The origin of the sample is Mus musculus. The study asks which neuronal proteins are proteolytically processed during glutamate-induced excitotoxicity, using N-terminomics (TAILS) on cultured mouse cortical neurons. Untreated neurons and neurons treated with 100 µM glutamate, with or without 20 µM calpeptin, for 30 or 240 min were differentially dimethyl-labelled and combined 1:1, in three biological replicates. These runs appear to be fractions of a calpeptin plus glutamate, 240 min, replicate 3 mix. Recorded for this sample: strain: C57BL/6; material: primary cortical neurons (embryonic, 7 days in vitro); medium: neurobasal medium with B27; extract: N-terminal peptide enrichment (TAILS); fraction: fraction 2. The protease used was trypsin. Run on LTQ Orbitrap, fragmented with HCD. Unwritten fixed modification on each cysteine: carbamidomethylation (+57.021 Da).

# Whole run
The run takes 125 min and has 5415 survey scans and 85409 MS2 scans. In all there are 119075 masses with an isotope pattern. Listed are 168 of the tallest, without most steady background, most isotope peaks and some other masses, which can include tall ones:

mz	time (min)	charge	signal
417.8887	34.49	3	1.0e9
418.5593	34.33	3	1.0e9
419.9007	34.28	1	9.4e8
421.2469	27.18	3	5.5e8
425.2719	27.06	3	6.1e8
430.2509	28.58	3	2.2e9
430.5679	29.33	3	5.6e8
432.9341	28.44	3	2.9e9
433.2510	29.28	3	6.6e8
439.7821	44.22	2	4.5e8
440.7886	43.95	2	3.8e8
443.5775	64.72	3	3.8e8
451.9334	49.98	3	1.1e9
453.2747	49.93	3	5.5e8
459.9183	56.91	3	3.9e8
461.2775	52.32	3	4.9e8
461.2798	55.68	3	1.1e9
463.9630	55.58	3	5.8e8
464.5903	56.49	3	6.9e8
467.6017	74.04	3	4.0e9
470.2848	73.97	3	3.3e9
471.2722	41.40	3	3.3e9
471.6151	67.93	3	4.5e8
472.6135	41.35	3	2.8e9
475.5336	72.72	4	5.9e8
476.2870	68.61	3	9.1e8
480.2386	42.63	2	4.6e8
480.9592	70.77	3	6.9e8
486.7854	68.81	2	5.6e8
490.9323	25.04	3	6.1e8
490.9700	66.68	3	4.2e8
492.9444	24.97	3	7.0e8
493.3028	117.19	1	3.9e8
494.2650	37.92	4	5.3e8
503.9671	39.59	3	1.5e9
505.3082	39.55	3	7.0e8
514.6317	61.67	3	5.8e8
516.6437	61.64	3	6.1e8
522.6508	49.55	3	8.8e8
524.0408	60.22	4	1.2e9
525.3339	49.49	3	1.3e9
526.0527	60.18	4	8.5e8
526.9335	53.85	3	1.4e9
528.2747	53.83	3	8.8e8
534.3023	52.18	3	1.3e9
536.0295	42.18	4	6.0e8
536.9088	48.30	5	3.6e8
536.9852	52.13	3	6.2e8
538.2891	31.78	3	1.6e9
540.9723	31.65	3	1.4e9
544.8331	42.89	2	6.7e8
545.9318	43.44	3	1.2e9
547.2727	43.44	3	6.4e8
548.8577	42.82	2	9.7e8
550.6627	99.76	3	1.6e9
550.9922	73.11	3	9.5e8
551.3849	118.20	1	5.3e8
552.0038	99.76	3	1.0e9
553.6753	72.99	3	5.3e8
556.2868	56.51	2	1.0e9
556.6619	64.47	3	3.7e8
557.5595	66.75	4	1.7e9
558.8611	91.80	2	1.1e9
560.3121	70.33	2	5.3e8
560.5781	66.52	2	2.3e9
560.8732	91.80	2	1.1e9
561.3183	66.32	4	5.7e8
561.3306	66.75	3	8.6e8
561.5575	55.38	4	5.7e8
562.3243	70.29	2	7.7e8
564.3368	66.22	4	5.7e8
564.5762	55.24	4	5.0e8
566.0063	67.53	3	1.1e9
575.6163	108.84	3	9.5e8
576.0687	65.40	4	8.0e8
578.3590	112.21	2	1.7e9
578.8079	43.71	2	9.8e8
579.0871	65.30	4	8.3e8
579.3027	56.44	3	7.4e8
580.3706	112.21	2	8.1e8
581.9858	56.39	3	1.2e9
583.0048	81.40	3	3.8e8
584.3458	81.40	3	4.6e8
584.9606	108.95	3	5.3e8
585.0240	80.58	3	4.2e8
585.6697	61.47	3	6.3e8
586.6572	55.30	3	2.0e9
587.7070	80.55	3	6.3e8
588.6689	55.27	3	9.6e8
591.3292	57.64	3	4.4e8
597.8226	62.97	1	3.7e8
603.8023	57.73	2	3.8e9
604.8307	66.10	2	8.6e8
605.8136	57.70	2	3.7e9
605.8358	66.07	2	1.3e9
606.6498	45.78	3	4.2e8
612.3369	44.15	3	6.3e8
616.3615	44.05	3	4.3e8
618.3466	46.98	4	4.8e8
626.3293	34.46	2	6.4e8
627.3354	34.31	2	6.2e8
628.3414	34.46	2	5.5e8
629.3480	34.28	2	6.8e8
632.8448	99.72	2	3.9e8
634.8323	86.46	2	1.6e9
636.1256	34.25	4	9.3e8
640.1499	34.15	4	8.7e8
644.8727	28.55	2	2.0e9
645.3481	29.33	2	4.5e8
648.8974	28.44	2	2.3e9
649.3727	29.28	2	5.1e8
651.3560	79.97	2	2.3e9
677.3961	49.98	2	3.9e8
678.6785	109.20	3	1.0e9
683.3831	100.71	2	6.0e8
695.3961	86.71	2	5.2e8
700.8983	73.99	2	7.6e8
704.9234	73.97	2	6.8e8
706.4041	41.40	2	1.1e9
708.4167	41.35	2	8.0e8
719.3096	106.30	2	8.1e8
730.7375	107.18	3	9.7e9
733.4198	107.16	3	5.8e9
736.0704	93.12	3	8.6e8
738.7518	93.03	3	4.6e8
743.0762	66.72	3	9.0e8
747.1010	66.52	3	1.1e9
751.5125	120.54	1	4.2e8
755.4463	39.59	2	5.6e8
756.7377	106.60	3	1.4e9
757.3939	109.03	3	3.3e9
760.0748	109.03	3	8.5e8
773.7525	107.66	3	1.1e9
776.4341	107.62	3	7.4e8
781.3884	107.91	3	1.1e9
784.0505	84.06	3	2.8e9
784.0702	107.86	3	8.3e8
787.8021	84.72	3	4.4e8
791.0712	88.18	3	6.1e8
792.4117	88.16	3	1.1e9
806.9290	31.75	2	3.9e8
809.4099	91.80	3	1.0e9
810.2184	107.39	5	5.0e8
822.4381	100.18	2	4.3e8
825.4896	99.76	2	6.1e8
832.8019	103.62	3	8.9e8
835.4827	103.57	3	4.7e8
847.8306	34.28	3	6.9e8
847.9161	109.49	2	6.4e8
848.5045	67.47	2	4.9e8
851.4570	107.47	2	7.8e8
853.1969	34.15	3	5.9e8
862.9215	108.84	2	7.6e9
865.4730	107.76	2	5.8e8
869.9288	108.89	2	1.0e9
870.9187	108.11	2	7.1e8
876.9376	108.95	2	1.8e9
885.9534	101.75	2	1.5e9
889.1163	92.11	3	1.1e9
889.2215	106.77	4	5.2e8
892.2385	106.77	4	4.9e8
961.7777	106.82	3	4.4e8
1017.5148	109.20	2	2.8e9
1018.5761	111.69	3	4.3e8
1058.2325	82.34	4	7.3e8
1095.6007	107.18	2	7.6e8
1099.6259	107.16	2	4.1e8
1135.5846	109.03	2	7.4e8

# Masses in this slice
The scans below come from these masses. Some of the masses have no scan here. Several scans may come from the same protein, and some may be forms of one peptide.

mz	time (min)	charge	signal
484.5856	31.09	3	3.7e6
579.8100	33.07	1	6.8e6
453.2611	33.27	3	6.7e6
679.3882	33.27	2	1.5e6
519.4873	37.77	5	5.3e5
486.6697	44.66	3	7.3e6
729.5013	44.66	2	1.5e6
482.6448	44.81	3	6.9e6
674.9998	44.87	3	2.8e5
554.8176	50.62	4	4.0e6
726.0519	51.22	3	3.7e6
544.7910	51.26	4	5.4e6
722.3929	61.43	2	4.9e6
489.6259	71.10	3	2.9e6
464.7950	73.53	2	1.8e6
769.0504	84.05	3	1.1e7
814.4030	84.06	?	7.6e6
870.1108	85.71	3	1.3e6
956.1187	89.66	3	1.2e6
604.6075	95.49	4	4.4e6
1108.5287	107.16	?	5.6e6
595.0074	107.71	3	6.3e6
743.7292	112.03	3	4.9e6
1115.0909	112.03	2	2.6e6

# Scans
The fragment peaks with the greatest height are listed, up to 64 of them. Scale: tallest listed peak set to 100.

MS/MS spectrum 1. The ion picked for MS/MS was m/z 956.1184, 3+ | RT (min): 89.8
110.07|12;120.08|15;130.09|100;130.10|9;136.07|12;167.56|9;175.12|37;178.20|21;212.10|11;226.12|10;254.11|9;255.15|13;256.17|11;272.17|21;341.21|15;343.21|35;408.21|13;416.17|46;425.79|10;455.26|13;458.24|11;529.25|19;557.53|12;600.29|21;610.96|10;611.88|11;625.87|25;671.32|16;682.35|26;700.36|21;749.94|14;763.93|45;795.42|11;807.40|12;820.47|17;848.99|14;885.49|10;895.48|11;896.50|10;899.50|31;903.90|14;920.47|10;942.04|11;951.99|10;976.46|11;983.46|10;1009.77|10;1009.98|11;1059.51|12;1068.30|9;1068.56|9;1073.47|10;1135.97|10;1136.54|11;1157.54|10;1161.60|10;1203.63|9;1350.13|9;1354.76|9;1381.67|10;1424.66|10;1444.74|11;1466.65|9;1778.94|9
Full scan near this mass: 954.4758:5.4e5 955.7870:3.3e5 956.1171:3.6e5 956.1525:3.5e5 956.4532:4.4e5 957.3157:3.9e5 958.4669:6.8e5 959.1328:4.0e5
Assignments: no ion series assigned
Suggested sequence: unknown

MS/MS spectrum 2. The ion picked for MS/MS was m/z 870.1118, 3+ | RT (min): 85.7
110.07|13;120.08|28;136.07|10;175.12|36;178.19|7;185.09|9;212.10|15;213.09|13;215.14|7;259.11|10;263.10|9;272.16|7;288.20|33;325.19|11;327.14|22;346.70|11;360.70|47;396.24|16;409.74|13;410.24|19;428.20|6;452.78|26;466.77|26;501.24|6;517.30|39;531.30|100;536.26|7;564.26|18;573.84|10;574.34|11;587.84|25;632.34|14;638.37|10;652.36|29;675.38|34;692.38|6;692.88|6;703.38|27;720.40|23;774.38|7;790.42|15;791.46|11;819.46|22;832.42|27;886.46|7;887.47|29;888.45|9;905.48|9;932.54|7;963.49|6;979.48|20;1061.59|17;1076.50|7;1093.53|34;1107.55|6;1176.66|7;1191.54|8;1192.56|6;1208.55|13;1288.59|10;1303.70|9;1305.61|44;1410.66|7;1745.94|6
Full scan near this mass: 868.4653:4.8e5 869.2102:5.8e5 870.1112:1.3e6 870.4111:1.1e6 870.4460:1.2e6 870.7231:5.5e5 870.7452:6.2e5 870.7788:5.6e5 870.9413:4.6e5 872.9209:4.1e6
Assignments: 175.12 is y1 +R; 288.20 is y2 +L; 531.30 is y4 +NE; 632.34 is y5 +T; 703.38 is y6 +A; 832.42 is y7 +E; 979.48 is y8 +F; 1093.53 is y9 +N; 1208.55 is y10 +D; 1305.61 is y11 +P; 774.38 is y13^2 +LE; 272.16 is b2 +[+28.0313]-KD; 564.26 is b4 +YE; 720.40 is b5 +K[+28.0313]; 360.70 is b5^2; 819.46 is b6 +V; 410.24 is b6^2; 932.54 is b7 +L; 466.77 is b7^2; 1061.59 is b8 +E; 587.84 is b9^2 +L; 1303.70 is b10 +E; 652.36 is b10^2; 1076.50 is y9-NH3; 1191.54 is y10-NH3; 1288.59 is y11-NH3; 692.38 is b11-NH3^2; 185.09 is int(PD-CO); 213.09 is int(PD); 120.08 is immonium F; 136.07 is immonium Y
Suggested sequence: [+28.0313]-KDYEK[+28.0313]VLELEPDNFEATNELR - strong
Source protein: RNA polymerase II-associated protein 3 (Rpap3, Q9D706)

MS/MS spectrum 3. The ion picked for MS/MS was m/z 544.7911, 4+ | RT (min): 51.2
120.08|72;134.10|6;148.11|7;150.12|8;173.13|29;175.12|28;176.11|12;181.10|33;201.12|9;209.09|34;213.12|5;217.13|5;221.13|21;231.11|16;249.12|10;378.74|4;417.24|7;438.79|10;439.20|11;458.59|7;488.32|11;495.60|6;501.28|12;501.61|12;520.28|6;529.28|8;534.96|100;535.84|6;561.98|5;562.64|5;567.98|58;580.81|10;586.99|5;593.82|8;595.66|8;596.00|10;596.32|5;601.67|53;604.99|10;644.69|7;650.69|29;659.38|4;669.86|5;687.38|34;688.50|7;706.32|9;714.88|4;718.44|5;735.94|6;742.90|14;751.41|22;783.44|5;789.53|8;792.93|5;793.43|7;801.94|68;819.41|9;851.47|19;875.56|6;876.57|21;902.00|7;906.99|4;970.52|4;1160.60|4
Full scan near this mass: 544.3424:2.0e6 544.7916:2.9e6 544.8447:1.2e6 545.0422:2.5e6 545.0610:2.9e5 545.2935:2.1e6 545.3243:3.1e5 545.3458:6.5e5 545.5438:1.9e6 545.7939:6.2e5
Assignments: 175.12 is y1 +R; 417.24 is y3 +IE; 706.32 is y5 +CE; 819.41 is y6 +L; 1160.60 is y9 +GQK[+28.0313]; 580.81 is y9^2; 687.38 is y11^2 +GK[+28.0313]; 458.59 is y11^3; 751.41 is y12^2 +Q; 501.28 is y12^3; 801.94 is y13^2 +T; 534.96 is y13^3; 851.47 is y14^2 +V; 567.98 is y14^3; 902.00 is y15^2 +T; 601.67 is y15^3; 650.69 is y16^3 +F; 742.90 is y12-NH3^2; 792.93 is y13-H2O^2; 793.43 is y13-NH3^2; 209.09 is b2-H2O; 173.13 is int(TV-CO); 201.12 is int(TV); 221.13 is int(FT-CO); 231.11 is int(FT-H2O); 249.12 is int(FT); 120.08 is immonium F; 501.61 is y12^3 13C
Suggested sequence: EPFTVTQGK[+28.0313]GQK[+28.0313]LCEIER - strong
Source protein: Protein DEK (Dek, Q7TNV0)

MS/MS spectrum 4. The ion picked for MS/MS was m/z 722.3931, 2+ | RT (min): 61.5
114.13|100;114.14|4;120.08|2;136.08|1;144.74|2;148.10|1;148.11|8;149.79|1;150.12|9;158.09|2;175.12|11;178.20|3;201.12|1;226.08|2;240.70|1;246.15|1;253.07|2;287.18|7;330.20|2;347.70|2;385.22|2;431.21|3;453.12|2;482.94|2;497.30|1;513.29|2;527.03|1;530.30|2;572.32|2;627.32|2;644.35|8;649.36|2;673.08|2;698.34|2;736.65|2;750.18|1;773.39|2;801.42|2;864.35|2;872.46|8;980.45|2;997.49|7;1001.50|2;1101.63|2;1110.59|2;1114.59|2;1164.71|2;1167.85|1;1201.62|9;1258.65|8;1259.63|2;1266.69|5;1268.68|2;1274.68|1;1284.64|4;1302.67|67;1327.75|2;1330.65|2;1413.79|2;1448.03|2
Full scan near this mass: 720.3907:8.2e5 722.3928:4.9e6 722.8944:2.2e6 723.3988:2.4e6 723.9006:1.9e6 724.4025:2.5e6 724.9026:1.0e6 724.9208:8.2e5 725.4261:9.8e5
Assignments: 175.12 is y1 +R; 530.30 is y4 +QNL; 644.35 is y5 +N; 773.39 is y6 +E; 872.46 is y7 +V; 1001.50 is y8 +E; 1114.59 is y9 +L; 1201.62 is y10 +S; 1302.67 is y11 +T; 330.20 is b3 +[+28.0313]-ITS; 572.32 is b5 +LE; 158.09 is y1-NH3; 385.22 is y3-NH3; 513.29 is y4-NH3; 627.32 is y5-NH3; 1284.64 is y11-H2O; 114.13 is a1; 201.12 is int(SL); 431.21 is int(TSLE)
Suggested sequence: [+28.0313]-ITSLEVENQNLR - strong
Source protein: Elongation factor 1-delta (Eef1d, P57776)

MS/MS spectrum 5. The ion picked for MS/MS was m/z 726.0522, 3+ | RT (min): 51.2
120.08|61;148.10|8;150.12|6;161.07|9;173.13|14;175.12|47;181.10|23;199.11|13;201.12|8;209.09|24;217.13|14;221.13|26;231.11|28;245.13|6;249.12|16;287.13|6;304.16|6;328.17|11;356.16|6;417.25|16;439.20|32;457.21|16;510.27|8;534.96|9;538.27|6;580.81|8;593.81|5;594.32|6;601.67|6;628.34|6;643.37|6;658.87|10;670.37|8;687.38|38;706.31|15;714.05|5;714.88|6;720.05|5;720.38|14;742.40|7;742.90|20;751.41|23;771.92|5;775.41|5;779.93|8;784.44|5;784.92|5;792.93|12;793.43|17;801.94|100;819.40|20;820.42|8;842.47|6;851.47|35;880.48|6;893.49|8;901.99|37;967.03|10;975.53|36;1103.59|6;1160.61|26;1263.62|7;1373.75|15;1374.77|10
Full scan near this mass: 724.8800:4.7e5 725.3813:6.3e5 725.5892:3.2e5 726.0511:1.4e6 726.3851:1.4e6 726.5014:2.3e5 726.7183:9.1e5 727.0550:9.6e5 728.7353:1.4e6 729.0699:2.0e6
The same neutral mass as scan 3, at another charge and at about the same time. Recurring here: that scan's y9, y9^2, y11^2, y12^2, y13^2, y14^2, y15^2 and y15^3.
Assignments: 175.12 is y1 +R; 304.16 is y2 +E; 417.25 is y3 +I; 706.31 is y5 +CE; 819.40 is y6 +L; 975.53 is y7 +K[+28.0313]; 1103.59 is y8 +Q; 1160.61 is y9 +G; 580.81 is y9^2; 658.87 is y10^2 +K[+28.0313]; 1373.75 is y11 +G; 687.38 is y11^2; 751.41 is y12^2 +Q; 801.94 is y13^2 +T; 851.47 is y14^2 +V; 901.99 is y15^2 +T; 601.67 is y15^3; 287.13 is y2-NH3; 742.40 is y12-H2O^2; 742.90 is y12-NH3^2; 792.93 is y13-H2O^2; 793.43 is y13-NH3^2; 842.47 is y14-H2O^2; 209.09 is b2-H2O; 356.16 is b3-H2O; 457.21 is b4-H2O; 670.37 is b12-H2O^2; 199.11 is a2; 720.05 is precursor-H2O^3; 720.38 is precursor-NH3^3; 173.13 is int(TV-CO); 201.12 is int(TV); 217.13 is int(PF-CO); 221.13 is int(FT-CO); 231.11 is int(FT-H2O); 245.13 is int(PF); 249.12 is int(FT); 120.08 is immonium F
Suggested sequence: EPFTVTQGK[+28.0313]GQK[+28.0313]LCEIER - strong
Source protein: Protein DEK (Dek, Q7TNV0)

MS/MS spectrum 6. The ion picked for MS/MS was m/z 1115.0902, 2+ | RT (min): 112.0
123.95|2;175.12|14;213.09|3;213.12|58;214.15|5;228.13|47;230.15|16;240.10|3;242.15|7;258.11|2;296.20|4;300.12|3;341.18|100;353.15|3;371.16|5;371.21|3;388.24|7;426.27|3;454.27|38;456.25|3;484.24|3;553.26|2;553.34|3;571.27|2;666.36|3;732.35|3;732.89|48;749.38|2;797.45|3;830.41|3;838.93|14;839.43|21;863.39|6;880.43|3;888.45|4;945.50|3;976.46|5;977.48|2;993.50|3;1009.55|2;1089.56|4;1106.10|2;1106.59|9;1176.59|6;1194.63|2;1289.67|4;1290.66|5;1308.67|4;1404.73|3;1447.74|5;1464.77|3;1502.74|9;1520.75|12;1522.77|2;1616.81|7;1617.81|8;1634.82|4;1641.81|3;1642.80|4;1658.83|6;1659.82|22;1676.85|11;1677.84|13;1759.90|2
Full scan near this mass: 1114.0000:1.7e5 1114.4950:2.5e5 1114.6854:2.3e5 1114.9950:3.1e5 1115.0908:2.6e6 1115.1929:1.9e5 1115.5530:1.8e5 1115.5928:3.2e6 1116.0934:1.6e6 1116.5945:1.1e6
Assignments: 175.12 is y1 +R; 388.24 is y3 +GR; 749.38 is y6 +MTE; 993.50 is y8 +LM; 1106.59 is y9 +L; 1464.77 is y13; 732.89 is y13^2; 1676.85 is y15 +PD; 838.93 is y15^2; 213.12 is b2 +[+42.0106]-AV; 341.18 is b3 +Q; 454.27 is b4 +L; 553.34 is b5 +V; 371.21 is y3-NH3; 732.35 is y6-NH3; 863.39 is y7-NH3; 1089.56 is y9-NH3; 1176.59 is y10-NH3; 1289.67 is y11-NH3; 1447.74 is y13-NH3; 1658.83 is y15-H2O; 1659.82 is y15-NH3; 830.41 is y15-NH3^2; 426.27 is a4; 213.09 is int(PD); 214.15 is int(QL-CO); 228.13 is int(VQ); 242.15 is int(QL); 300.12 is int(PDS); 371.16 is int(PDSA); 484.24 is int(PDSAL); 571.27 is int(PDSALS); 839.43 is y15^2 13C; 1677.84 is y15 13C
Suggested sequence: [+42.0106]-AVQLVPDSALSLLMMTEGRR - very strong
Source protein: FERM domain containing 4A (Frmd4a, H3BIZ7)

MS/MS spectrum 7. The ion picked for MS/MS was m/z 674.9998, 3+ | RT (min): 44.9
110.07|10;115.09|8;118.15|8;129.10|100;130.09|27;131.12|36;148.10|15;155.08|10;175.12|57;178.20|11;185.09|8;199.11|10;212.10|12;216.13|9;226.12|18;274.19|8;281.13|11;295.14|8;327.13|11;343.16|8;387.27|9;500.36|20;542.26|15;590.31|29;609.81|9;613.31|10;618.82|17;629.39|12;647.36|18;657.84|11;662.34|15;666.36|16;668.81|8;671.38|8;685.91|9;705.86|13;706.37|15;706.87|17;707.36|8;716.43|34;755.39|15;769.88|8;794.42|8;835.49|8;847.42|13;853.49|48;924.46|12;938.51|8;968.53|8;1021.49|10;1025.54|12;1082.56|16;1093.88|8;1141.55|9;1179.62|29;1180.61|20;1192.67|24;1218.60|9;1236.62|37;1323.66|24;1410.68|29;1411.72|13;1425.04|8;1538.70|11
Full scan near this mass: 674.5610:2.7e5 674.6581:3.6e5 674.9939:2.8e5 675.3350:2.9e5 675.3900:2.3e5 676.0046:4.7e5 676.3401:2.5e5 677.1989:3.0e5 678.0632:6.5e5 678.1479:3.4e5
Assignments: 175.12 is y1 +R; 274.19 is y2 +V; 387.27 is y3 +I; 500.36 is y4 +L; 629.39 is y5 +E; 716.43 is y6 +S; 853.49 is y7 +H; 968.53 is y8 +D; 1025.54 is y9 +G; 1082.56 is y10 +G; 1179.62 is y11 +P; 590.31 is y11^2; 1236.62 is y12 +G; 618.82 is y12^2; 1323.66 is y13 +S; 662.34 is y13^2; 1410.68 is y14 +S; 705.86 is y14^2; 769.88 is y16^2 +GA; 542.26 is b6; 835.49 is y7-H2O; 609.81 is y12-H2O^2; 226.12 is b2-H2O; 129.10 is a1; 216.13 is a2; 155.08 is int(GP); 212.10 is int(GPG); 327.13 is int(PGGD); 110.07 is immonium H
Suggested sequence: [+28.0313]-QSSGPGASSGPGGDHSELIVR - strong
Source protein: a variant or close relative of Elongation factor 1-delta (Eef1d, P57776)

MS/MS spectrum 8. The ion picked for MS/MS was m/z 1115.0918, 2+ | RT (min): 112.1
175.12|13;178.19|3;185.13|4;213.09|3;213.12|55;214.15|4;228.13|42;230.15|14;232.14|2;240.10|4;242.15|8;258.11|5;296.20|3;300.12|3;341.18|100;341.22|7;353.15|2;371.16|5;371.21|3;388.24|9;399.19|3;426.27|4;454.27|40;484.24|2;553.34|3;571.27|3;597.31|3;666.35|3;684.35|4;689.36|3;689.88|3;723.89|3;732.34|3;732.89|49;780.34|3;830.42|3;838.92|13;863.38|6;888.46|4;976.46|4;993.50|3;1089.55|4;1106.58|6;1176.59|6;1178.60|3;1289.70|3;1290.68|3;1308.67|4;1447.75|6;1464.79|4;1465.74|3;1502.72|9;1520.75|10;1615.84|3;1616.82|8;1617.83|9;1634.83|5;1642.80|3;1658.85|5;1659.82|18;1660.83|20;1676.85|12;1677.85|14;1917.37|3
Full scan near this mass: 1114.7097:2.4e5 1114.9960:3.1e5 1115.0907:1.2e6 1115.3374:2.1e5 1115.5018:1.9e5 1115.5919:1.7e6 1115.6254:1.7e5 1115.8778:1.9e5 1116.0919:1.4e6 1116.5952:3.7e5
The same precursor as scan 6 and at about the same time. Recurring here: scan 6's y1, y3, y8, y9, y13, y13^2, y15 and y15^2.
Assignments: 175.12 is y1 +R; 388.24 is y3 +GR; 993.50 is y8; 1106.58 is y9 +L; 597.31 is y10^2 +S; 689.36 is y12^2 +AL; 1464.79 is y13 +S; 732.89 is y13^2; 1676.85 is y15 +PD; 838.92 is y15^2; 888.46 is y16^2 +V; 213.12 is b2 +[+42.0106]-AV; 341.18 is b3 +Q; 454.27 is b4 +L; 553.34 is b5 +V; 371.21 is y3-NH3; 732.34 is y6-NH3; 863.38 is y7-NH3; 976.46 is y8-NH3; 1089.55 is y9-NH3; 1176.59 is y10-NH3; 1447.75 is y13-NH3; 723.89 is y13-H2O^2; 1658.85 is y15-H2O; 1659.82 is y15-NH3; 830.42 is y15-NH3^2; 185.13 is a2; 426.27 is a4; 213.09 is int(PD); 214.15 is int(QL-CO); 228.13 is int(VQ); 242.15 is int(QL); 300.12 is int(PDS); 341.22 is int(VQL); 371.16 is int(PDSA); 399.19 is int(VPDS); 571.27 is int(PDSALS); 1660.83 is y15-NH3 13C; 1677.85 is y15 13C
Suggested sequence: [+42.0106]-AVQLVPDSALSLLMMTEGRR - very strong
Source protein: FERM domain containing 4A (Frmd4a, H3BIZ7)

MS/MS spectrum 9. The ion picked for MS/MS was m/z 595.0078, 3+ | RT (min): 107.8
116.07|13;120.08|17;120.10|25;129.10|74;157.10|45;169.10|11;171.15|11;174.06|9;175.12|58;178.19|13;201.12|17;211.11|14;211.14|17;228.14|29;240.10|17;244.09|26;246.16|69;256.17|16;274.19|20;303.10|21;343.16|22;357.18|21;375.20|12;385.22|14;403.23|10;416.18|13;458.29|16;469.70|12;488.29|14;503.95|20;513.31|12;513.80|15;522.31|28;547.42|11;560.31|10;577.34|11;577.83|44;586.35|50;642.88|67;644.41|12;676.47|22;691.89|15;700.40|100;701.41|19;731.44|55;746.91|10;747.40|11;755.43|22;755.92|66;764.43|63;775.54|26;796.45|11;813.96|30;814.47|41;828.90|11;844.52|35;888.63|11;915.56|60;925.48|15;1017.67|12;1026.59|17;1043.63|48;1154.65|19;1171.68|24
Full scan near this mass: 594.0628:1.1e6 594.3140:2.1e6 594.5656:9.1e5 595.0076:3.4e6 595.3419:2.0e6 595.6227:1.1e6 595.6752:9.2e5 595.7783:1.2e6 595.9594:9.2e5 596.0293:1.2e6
Assignments: 175.12 is y1 +R; 246.16 is y2 +A; 375.20 is y3 +E; 488.29 is y4 +L; 644.41 is y5 +K[+28.0313]; 731.44 is y6 +S; 844.52 is y7 +I; 915.56 is y8 +A; 458.29 is y8^2; 1043.63 is y9 +Q; 522.31 is y9^2; 1171.68 is y10 +Q; 586.35 is y10^2; 642.88 is y11^2 +L; 700.40 is y12^2 +D; 764.43 is y13^2 +Q; 813.96 is y14^2 +V; 157.10 is b2 +GV; 256.17 is b3 +V; 1026.59 is y9-NH3; 513.31 is y9-H2O^2; 513.80 is y9-NH3^2; 1154.65 is y10-NH3; 577.34 is y10-H2O^2; 577.83 is y10-NH3^2; 691.89 is y12-NH3^2; 755.43 is y13-H2O^2; 755.92 is y13-NH3^2; 796.45 is b15-NH3^2; 129.10 is a2; 201.12 is int(IS); 228.14 is int(VQ); 244.09 is int(QD); 343.16 is int(VQD); 357.18 is int(QDL); 814.47 is y14^2 13C
Suggested sequence: GVVQDLQQAISK[+28.0313]LEAR - strong
Source protein: Elongation factor 1-delta (Eef1d, P57776)

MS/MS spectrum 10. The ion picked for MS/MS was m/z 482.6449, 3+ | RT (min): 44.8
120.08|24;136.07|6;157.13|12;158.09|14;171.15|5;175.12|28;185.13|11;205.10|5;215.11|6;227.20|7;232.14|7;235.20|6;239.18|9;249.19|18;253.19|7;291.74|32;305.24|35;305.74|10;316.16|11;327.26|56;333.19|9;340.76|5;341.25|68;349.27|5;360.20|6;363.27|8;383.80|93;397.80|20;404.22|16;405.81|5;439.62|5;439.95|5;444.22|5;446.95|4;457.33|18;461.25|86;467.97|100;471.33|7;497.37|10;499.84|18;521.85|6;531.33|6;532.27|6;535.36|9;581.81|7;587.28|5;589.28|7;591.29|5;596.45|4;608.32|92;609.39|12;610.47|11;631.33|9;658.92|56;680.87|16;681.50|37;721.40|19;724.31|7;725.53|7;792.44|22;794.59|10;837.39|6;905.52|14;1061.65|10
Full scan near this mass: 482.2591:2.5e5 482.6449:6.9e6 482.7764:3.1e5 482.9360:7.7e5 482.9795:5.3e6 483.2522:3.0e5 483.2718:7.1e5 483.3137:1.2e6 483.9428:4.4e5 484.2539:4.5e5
Assignments: 175.12 is y1 +R; 232.14 is y2 +G; 333.19 is y3 +T; 404.22 is y4 +A; 461.25 is y5 +G; 608.32 is y6 +F; 721.40 is y7 +I; 792.44 is y8 +A; 905.52 is y9 +I; 1061.65 is y10 +K[+28.0313]; 531.33 is y10^2; 609.39 is y11^2 +K[+28.0313]; 658.92 is y12^2 +V; 439.62 is y12^3; 725.53 is b6; 363.27 is b6^2; 521.85 is b9^2 +IFG; 158.09 is y1-NH3; 215.11 is y2-NH3; 316.16 is y3-NH3; 444.22 is y5-NH3; 591.29 is y6-NH3; 341.25 is int(K[+28.0313]IA); 120.08 is immonium F; 439.95 is y12^3 13C
Suggested sequence: [+28.0313]-TVK[+28.0313]K[+28.0313]IAIFGATGR - strong
Source protein: Flavin reductase (NADPH) (Blvrb, Q923D2)

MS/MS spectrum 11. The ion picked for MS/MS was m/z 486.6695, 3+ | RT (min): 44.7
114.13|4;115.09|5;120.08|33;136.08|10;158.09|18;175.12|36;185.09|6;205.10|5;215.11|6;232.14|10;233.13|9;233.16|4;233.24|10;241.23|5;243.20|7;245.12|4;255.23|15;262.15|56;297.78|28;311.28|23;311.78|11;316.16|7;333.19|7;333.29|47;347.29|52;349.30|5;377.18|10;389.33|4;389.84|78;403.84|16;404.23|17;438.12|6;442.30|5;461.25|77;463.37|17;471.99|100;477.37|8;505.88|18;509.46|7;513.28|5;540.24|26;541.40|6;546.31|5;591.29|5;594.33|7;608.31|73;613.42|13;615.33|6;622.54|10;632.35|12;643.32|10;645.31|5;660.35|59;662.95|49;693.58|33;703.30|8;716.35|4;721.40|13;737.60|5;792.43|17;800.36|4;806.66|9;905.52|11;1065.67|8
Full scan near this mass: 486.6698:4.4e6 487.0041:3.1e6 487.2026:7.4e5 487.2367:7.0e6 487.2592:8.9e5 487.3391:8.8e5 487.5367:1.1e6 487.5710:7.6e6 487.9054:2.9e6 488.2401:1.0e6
Relative to scan 10, this peptide measures about 12.07 Da heavier. Recurring here: that scan's y2, y3, y4, y5, y6, y7, y8 and y9. Shifted by that mass: that scan's b6 to 737.60.
Assignments: 175.12 is y1 +R; 232.14 is y2 +G; 333.19 is y3 +T; 404.23 is y4 +A; 461.25 is y5 +G; 608.31 is y6 +F; 721.40 is y7 +I; 792.43 is y8 +A; 905.52 is y9 +I; 1065.67 is y10 +K[+32.0564]; 613.42 is y11^2 +K[+32.0564]; 662.95 is y12^2 +V; 442.30 is y12^3; 737.60 is b6; 158.09 is y1-NH3; 215.11 is y2-NH3; 316.16 is y3-NH3; 591.29 is y6-NH3; 377.18 is int(FGAT); 120.08 is immonium F
Suggested sequence: [+32.0564]-TVK[+32.0564]K[+32.0564]IAIFGATGR - strong
Source protein: Flavin reductase (NADPH) (Blvrb, Q923D2)

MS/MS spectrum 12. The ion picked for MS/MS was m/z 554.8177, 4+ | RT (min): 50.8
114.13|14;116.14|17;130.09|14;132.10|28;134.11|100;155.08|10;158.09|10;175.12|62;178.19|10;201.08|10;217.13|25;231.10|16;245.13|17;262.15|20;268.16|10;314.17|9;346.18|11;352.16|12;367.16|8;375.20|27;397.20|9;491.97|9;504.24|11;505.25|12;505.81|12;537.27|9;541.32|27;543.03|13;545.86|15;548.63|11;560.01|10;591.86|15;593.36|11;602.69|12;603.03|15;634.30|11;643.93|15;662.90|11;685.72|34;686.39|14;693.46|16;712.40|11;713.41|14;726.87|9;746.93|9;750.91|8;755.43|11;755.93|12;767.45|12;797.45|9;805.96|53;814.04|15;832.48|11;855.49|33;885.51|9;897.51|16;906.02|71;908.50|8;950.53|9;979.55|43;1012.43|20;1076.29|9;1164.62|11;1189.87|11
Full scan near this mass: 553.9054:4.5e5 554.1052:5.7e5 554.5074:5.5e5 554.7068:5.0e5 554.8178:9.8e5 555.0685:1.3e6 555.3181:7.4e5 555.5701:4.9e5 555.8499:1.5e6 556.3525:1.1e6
Assignments: 175.12 is y1 +R; 979.55 is y7; 1164.62 is y9 +GQ; 662.90 is y10^2 +K[+32.0564]; 755.43 is y12^2 +QG; 805.96 is y13^2 +T; 855.49 is y14^2 +V; 906.02 is y15^2 +T; 685.72 is y17^3 +PF; 158.09 is y1-NH3; 746.93 is y12-NH3^2; 797.45 is y13-NH3^2; 897.51 is y15-NH3^2; 134.11 is a1; 217.13 is int(PF-CO); 245.13 is int(PF); 346.18 is int(PFT); 755.93 is y12^2 13C
Suggested sequence: [+32.0564]-EPFTVTQGK[+32.0564]GQK[+32.0564]LCEIER - strong
Source protein: Protein DEK (Dek, Q7TNV0)

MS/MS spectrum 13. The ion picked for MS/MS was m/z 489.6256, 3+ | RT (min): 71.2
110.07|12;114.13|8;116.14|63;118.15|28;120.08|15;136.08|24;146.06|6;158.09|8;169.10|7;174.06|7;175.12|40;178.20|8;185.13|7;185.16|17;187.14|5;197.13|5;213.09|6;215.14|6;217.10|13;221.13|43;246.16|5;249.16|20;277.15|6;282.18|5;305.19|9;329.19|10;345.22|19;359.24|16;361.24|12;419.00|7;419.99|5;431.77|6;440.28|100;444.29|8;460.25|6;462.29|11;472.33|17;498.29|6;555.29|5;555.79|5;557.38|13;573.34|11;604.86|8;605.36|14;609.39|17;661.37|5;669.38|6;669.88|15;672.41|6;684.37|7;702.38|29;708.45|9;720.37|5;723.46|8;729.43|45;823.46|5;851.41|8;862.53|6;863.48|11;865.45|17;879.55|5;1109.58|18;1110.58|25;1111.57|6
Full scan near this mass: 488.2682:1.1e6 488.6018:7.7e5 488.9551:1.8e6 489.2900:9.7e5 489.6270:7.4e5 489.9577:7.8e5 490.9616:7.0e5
Assignments: 175.12 is y1 +R; 246.16 is y2 +A; 359.24 is y3 +I; 472.33 is y4 +I; 609.39 is y5 +H; 305.19 is y5^2; 708.45 is y6 +V; 823.46 is y7 +D; 1109.58 is y10 +GND; 555.29 is y10^2; 661.37 is y12^2 +LV; 158.09 is y1-NH3; 118.15 is a1; 110.07 is immonium H; 555.79 is y10^2 13C; 1110.58 is y10 13C
Suggested sequence: [+32.0564]-LLVGNDDVHIIAR - strong
Source protein: E3 ubiquitin-protein ligase HUWE1 (Huwe1, Q7TMY8)

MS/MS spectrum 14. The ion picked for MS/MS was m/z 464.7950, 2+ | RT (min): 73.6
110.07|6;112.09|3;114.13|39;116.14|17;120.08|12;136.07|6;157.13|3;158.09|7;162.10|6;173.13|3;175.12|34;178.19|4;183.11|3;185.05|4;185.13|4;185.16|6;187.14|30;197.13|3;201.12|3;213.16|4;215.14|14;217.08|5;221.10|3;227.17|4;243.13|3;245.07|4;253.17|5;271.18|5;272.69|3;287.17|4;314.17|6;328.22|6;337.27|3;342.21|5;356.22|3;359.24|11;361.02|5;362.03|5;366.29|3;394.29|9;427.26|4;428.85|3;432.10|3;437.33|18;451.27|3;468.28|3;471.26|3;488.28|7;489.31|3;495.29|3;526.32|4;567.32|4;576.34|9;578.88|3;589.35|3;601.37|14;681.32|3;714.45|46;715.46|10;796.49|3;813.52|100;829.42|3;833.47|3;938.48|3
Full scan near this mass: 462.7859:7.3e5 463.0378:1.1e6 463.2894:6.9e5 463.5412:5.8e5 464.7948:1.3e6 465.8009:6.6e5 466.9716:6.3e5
Assignments: 175.12 is y1 +R; 359.24 is y3 +AI; 488.28 is y4 +E; 601.37 is y5 +L; 714.45 is y6 +L; 813.52 is y7 +V; 215.14 is b2 +[+28.0313]-SV; 328.22 is b3 +L; 158.09 is y1-NH3; 271.18 is y2-NH3; 342.21 is y3-NH3; 471.26 is y4-NH3; 796.49 is y7-NH3; 197.13 is b2-H2O; 187.14 is a2; 157.13 is int(AI-CO); 185.13 is int(AI); 185.16 is int(VL-CO); 213.16 is int(VL); 227.17 is int(LL); 243.13 is int(LE); 314.17 is int(LEA); 356.22 is int(LLE); 112.09 is immonium R-NH3
Suggested sequence: [+28.0313]-SVLLEAIR - strong
Source protein: Actin-binding protein WASF1 (Wasf1, Q8R5H6)

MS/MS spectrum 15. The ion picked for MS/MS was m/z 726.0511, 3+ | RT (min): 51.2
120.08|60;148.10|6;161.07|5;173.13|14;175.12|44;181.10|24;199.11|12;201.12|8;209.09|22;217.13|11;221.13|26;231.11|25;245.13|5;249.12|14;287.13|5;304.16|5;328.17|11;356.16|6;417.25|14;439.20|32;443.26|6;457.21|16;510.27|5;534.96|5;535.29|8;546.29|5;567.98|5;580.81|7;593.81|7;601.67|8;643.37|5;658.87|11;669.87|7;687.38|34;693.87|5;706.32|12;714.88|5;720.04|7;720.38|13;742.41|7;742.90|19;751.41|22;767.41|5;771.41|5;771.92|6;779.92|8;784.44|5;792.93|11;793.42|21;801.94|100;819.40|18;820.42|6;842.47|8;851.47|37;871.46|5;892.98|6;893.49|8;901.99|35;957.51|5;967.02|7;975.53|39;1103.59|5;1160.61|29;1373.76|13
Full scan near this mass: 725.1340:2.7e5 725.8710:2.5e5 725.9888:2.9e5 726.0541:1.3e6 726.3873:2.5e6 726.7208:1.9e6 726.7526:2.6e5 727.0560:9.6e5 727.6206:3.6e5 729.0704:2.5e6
The same precursor as scan 5 and at about the same time. The peaks in common include that scan's y10^2, y11, y11^2, y12^2, y13^2, y14^2, y15^2 and y15^3.
Assignments: 175.12 is y1 +R; 304.16 is y2 +E; 417.25 is y3 +I; 546.29 is y4 +E; 706.32 is y5 +C; 819.40 is y6 +L; 975.53 is y7 +K[+28.0313]; 1103.59 is y8 +Q; 1160.61 is y9 +G; 580.81 is y9^2; 658.87 is y10^2 +K[+28.0313]; 1373.76 is y11 +G; 687.38 is y11^2; 751.41 is y12^2 +Q; 801.94 is y13^2 +T; 851.47 is y14^2 +V; 901.99 is y15^2 +T; 601.67 is y15^3; 287.13 is y2-NH3; 957.51 is y7-H2O; 742.41 is y12-H2O^2; 742.90 is y12-NH3^2; 792.93 is y13-H2O^2; 793.42 is y13-NH3^2; 842.47 is y14-H2O^2; 892.98 is y15-H2O^2; 893.49 is y15-NH3^2; 967.02 is y16-NH3^2; 209.09 is b2-H2O; 356.16 is b3-H2O; 457.21 is b4-H2O; 199.11 is a2; 720.04 is precursor-H2O^3; 720.38 is precursor-NH3^3; 173.13 is int(TV-CO); 201.12 is int(TV); 217.13 is int(PF-CO); 221.13 is int(FT-CO); 231.11 is int(FT-H2O); 245.13 is int(PF); 249.12 is int(FT); 443.26 is int(TQGK[+28.0313]); 120.08 is immonium F
Suggested sequence: EPFTVTQGK[+28.0313]GQK[+28.0313]LCEIER - strong
Source protein: Protein DEK (Dek, Q7TNV0)

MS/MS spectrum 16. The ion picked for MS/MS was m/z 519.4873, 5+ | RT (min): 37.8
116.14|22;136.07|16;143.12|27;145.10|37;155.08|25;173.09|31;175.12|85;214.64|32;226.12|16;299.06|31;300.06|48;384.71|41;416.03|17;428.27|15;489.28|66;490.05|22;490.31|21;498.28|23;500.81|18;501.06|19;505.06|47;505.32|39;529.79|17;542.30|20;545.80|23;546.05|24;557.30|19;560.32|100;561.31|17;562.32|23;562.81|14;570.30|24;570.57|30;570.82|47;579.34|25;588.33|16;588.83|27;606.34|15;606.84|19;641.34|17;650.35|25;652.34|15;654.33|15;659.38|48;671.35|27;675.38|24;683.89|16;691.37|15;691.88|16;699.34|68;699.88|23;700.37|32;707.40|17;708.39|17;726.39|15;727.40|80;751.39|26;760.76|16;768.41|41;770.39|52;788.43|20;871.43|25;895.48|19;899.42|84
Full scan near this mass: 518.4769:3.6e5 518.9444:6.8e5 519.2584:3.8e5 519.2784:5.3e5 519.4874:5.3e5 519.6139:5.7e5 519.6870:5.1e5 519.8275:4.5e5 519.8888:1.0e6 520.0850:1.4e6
Assignments: 175.12 is y1 +R; 428.27 is y3 +RP; 214.64 is y3^2; 671.35 is y6 +AGD; 768.41 is y7 +P; 384.71 is y7^2; 562.81 is y11^2; 708.39 is y20^3; 727.40 is y21^3 +G; 173.09 is b2 +AT; 654.33 is y6-NH3; 751.39 is y7-NH3; 155.08 is b2-H2O; 226.12 is b3-H2O; 726.39 is b15-H2O^2; 145.10 is a2
Suggested sequence: ATAAVGTGTK[+28.0313]K[+28.0313]NPSEGVSLPAGDRPR - very weak
Source protein: RNA polymerase II-associated protein 3 (Rpap3, Q9D706), if the peptide is right

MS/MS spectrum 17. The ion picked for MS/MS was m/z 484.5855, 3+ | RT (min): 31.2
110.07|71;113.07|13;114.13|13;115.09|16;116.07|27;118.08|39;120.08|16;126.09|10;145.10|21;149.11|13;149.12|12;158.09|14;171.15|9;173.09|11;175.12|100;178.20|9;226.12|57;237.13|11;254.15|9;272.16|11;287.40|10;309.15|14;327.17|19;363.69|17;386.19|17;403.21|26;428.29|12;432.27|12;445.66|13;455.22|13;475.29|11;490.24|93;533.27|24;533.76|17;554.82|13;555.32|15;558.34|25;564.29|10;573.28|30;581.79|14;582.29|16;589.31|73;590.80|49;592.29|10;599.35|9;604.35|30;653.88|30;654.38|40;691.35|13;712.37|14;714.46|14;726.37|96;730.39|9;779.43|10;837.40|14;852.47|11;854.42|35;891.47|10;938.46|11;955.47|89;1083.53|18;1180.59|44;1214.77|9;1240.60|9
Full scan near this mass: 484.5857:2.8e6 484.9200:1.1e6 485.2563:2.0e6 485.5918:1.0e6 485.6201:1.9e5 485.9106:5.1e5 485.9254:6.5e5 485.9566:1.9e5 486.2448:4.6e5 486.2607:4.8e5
Assignments: 175.12 is y1 +R; 403.21 is y3 +PM; 490.24 is y4 +S; 589.31 is y5 +V; 363.69 is y6^2 +H; 854.42 is y7 +Q; 955.47 is y8 +T; 1083.53 is y9 +Q; 1180.59 is y10 +P; 590.80 is y10^2; 272.16 is b3 +[+28.0313]-ATA; 726.37 is b7; 158.09 is y1-NH3; 386.19 is y3-NH3; 837.40 is y7-NH3; 938.46 is y8-NH3; 533.27 is y9-H2O^2; 533.76 is y9-NH3^2; 581.79 is y10-H2O^2; 582.29 is y10-NH3^2; 254.15 is b3-H2O; 145.10 is int(TA-CO); 173.09 is int(TA); 226.12 is int(PQ); 237.13 is int(HV); 309.15 is int(PQT-H2O); 327.17 is int(PQT); 691.35 is int(PQTQHV); 110.07 is immonium H
Suggested sequence: [+28.0313]-ATAPQTQHVSPMR - strong
Source protein: Elongation factor 1-delta (Eef1d, P57776)

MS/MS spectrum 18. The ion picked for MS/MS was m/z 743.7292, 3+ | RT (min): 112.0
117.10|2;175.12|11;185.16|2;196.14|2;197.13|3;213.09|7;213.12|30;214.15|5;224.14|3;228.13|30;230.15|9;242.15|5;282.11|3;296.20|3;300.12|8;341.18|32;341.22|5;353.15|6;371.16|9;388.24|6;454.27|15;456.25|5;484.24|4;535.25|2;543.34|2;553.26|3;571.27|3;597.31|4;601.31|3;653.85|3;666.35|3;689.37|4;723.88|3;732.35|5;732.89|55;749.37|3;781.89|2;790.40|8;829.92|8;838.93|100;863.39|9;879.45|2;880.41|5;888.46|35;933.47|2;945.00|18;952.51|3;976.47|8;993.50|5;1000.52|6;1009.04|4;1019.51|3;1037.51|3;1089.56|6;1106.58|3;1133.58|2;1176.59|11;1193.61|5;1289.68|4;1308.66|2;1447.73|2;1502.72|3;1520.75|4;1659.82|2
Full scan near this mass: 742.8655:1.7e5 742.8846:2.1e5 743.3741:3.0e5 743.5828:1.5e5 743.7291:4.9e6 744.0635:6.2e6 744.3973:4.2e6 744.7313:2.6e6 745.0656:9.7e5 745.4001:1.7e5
Same neutral mass as scan 6, in a different charge state and at about the same time. Recurring here: scan 6's b4, y1, y3, y6, y8, y9, y13^2 and y15^2.
Assignments: 175.12 is y1 +R; 388.24 is y3 +GR; 749.37 is y6 +MTE; 880.41 is y7 +M; 993.50 is y8 +L; 1106.58 is y9 +L; 1193.61 is y10 +S; 597.31 is y10^2; 653.85 is y11^2 +L; 689.37 is y12^2 +A; 732.89 is y13^2 +S; 790.40 is y14^2 +D; 838.93 is y15^2 +P; 888.46 is y16^2 +V; 945.00 is y17^2 +L; 1009.04 is y18^2 +Q; 213.12 is b2 +[+42.0106]-AV; 341.18 is b3 +Q; 454.27 is b4 +L; 601.31 is y5-NH3; 732.35 is y6-NH3; 863.39 is y7-NH3; 976.47 is y8-NH3; 1089.56 is y9-NH3; 1176.59 is y10-NH3; 1289.68 is y11-NH3; 1447.73 is y13-NH3; 723.88 is y13-H2O^2; 781.89 is y14-NH3^2; 1659.82 is y15-NH3; 829.92 is y15-H2O^2; 879.45 is y16-H2O^2; 1000.52 is y18-NH3^2; 197.13 is int(VP); 213.09 is int(PD); 214.15 is int(QL-CO); 228.13 is int(VQ); 242.15 is int(QL); 282.11 is int(PDS-H2O); 300.12 is int(PDS); 341.22 is int(VQL); 371.16 is int(PDSA); 484.24 is int(PDSAL); 571.27 is int(PDSALS)
Suggested sequence: [+42.0106]-AVQLVPDSALSLLMMTEGRR - very strong
Source protein: FERM domain containing 4A (Frmd4a, H3BIZ7)

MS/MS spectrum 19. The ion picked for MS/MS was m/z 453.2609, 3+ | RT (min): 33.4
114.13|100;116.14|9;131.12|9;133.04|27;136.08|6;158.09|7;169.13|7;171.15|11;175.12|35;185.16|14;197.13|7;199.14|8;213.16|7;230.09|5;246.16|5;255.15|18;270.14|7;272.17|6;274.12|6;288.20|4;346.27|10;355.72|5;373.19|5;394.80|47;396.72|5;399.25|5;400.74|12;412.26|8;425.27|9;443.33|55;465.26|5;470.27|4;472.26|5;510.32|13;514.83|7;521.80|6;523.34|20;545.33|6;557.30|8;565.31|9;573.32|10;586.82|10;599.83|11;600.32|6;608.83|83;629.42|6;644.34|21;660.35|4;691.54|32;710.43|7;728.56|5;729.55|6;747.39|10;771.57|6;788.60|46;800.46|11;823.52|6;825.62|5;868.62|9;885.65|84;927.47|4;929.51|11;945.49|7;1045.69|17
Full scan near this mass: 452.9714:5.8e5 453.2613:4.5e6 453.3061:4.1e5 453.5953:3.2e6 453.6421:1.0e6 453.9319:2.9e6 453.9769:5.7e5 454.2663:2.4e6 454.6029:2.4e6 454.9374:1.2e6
Assignments: 175.12 is y1 +R; 272.17 is y2 +P; 470.27 is y4 +PT; 557.30 is y5 +S; 644.34 is y6 +S; 800.46 is y7 +K[+28.0313]; 400.74 is y7^2; 929.51 is y8 +E; 465.26 is y8^2; 521.80 is y9^2 +L; 565.31 is y10^2 +S; 608.83 is y11^2 +S; 158.09 is y1-NH3; 255.15 is y2-NH3; 599.83 is y11-H2O^2; 600.32 is y11-NH3^2; 114.13 is a1
Suggested sequence: [+28.0313]-LSSLEK[+28.0313]SSPTPR - strong
Source protein: Elongation factor 1-delta (Eef1d, P57776)

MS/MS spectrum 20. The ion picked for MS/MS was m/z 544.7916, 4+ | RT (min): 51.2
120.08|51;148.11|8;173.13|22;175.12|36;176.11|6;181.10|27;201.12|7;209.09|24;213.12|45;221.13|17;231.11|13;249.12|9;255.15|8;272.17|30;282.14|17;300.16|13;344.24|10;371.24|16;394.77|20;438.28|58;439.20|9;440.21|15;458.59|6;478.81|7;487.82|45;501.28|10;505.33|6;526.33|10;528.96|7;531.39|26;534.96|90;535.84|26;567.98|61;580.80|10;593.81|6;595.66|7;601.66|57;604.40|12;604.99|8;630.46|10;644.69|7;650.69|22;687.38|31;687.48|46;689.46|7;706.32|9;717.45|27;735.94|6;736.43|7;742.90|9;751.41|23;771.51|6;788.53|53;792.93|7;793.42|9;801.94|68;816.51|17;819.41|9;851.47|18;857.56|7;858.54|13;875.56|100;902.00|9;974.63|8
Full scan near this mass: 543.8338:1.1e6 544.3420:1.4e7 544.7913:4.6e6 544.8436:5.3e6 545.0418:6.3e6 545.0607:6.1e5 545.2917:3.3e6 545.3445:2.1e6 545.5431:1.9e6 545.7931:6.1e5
Same precursor as scan 3 and at about the same time. Recurring here: that scan's y12^3, y13^2, y13^3, y14^2, y14^3, y15^2, y15^3 and y16^3.
Assignments: 175.12 is y1 +R; 706.32 is y5; 819.41 is y6 +L; 580.80 is y9^2 +GQK[+28.0313]; 687.38 is y11^2 +GK[+28.0313]; 458.59 is y11^3; 751.41 is y12^2 +Q; 501.28 is y12^3; 801.94 is y13^2 +T; 534.96 is y13^3; 851.47 is y14^2 +V; 567.98 is y14^3; 902.00 is y15^2 +T; 601.66 is y15^3; 650.69 is y16^3 +F; 742.90 is y12-NH3^2; 792.93 is y13-H2O^2; 793.42 is y13-NH3^2; 209.09 is b2-H2O; 173.13 is int(TV-CO); 201.12 is int(TV); 221.13 is int(FT-CO); 231.11 is int(FT-H2O); 249.12 is int(FT); 120.08 is immonium F
Suggested sequence: EPFTVTQGK[+28.0313]GQK[+28.0313]LCEIER - strong
Source protein: Protein DEK (Dek, Q7TNV0)

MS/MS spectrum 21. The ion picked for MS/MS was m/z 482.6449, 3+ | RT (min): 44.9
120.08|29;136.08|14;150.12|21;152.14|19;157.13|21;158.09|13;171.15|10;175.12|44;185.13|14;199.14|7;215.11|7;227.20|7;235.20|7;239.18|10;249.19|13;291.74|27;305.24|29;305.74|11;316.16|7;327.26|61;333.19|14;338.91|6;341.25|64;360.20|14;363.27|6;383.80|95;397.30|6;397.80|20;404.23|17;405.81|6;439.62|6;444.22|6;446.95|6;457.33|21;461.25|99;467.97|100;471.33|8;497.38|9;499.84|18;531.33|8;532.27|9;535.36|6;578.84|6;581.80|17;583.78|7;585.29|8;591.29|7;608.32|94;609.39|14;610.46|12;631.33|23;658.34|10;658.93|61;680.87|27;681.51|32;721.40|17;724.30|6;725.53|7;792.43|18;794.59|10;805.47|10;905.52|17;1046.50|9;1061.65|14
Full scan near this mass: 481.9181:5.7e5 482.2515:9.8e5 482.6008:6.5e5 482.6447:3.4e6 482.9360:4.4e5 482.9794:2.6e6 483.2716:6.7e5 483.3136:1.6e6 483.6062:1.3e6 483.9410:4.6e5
The same precursor as scan 10 and at about the same time. Recurring here: that scan's y7, y8, y9, y10, y10^2, y11^2, y12^2 and y12^3.
Assignments: 175.12 is y1 +R; 333.19 is y3 +TG; 404.23 is y4 +A; 461.25 is y5 +G; 608.32 is y6 +F; 721.40 is y7 +I; 792.43 is y8 +A; 905.52 is y9 +I; 1061.65 is y10 +K[+28.0313]; 531.33 is y10^2; 609.39 is y11^2 +K[+28.0313]; 658.93 is y12^2 +V; 439.62 is y12^3; 725.53 is b6; 363.27 is b6^2; 158.09 is y1-NH3; 215.11 is y2-NH3; 316.16 is y3-NH3; 444.22 is y5-NH3; 591.29 is y6-NH3; 341.25 is int(K[+28.0313]IA); 497.38 is int(K[+28.0313]K[+28.0313]IA); 120.08 is immonium F
Suggested sequence: [+28.0313]-TVK[+28.0313]K[+28.0313]IAIFGATGR - strong
Source protein: Flavin reductase (NADPH) (Blvrb, Q923D2)

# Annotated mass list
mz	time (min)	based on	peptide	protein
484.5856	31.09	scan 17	[+28.0313]-ATAPQTQHVSPMR	Eef1d
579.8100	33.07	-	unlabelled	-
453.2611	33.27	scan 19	[+28.0313]-LSSLEK[+28.0313]SSPTPR	Eef1d
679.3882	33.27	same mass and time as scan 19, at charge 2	[+28.0313]-LSSLEK[+28.0313]SSPTPR	Eef1d
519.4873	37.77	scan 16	ATAAVGTGTK[+28.0313]K[+28.0313]NPSEGVSLPAGDRPR (only a guess)	Rpap3, if the peptide is right
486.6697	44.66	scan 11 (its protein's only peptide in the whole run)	[+32.0564]-TVK[+32.0564]K[+32.0564]IAIFGATGR	Blvrb (rests on one peptide)
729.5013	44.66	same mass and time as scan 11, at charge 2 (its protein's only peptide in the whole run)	[+32.0564]-TVK[+32.0564]K[+32.0564]IAIFGATGR	Blvrb (rests on one peptide)
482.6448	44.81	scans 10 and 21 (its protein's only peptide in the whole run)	[+28.0313]-TVK[+28.0313]K[+28.0313]IAIFGATGR	Blvrb (rests on one peptide)
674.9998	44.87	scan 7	[+28.0313]-QSSGPGASSGPGGDHSELIVR	a variant or close relative of Eef1d
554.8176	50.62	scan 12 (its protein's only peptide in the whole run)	[+32.0564]-EPFTVTQGK[+32.0564]GQK[+32.0564]LCEIER	Dek (rests on one peptide)
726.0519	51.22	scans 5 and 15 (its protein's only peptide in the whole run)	EPFTVTQGK[+28.0313]GQK[+28.0313]LCEIER	Dek (rests on one peptide)
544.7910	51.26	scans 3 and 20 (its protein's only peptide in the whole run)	EPFTVTQGK[+28.0313]GQK[+28.0313]LCEIER	Dek (rests on one peptide)
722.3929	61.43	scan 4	[+28.0313]-ITSLEVENQNLR	Eef1d
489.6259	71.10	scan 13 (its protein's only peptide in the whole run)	[+32.0564]-LLVGNDDVHIIAR	Huwe1 (rests on one peptide)
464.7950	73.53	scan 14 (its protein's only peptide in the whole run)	[+28.0313]-SVLLEAIR	Wasf1 (rests on one peptide)
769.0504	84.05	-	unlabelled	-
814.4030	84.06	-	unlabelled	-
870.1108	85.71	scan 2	[+28.0313]-KDYEK[+28.0313]VLELEPDNFEATNELR	Rpap3
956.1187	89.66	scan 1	unlabelled	-
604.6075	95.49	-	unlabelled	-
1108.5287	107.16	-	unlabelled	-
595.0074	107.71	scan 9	GVVQDLQQAISK[+28.0313]LEAR	Eef1d
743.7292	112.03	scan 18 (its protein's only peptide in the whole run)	[+42.0106]-AVQLVPDSALSLLMMTEGRR	Frmd4a (rests on one peptide)
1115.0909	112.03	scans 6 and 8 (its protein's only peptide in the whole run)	[+42.0106]-AVQLVPDSALSLLMMTEGRR	Frmd4a (rests on one peptide)

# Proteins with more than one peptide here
- Scans 4, 7, 9, 17 and 19: 5 peptides of Elongation factor 1-delta (Eef1d, P57776) or of its close relatives.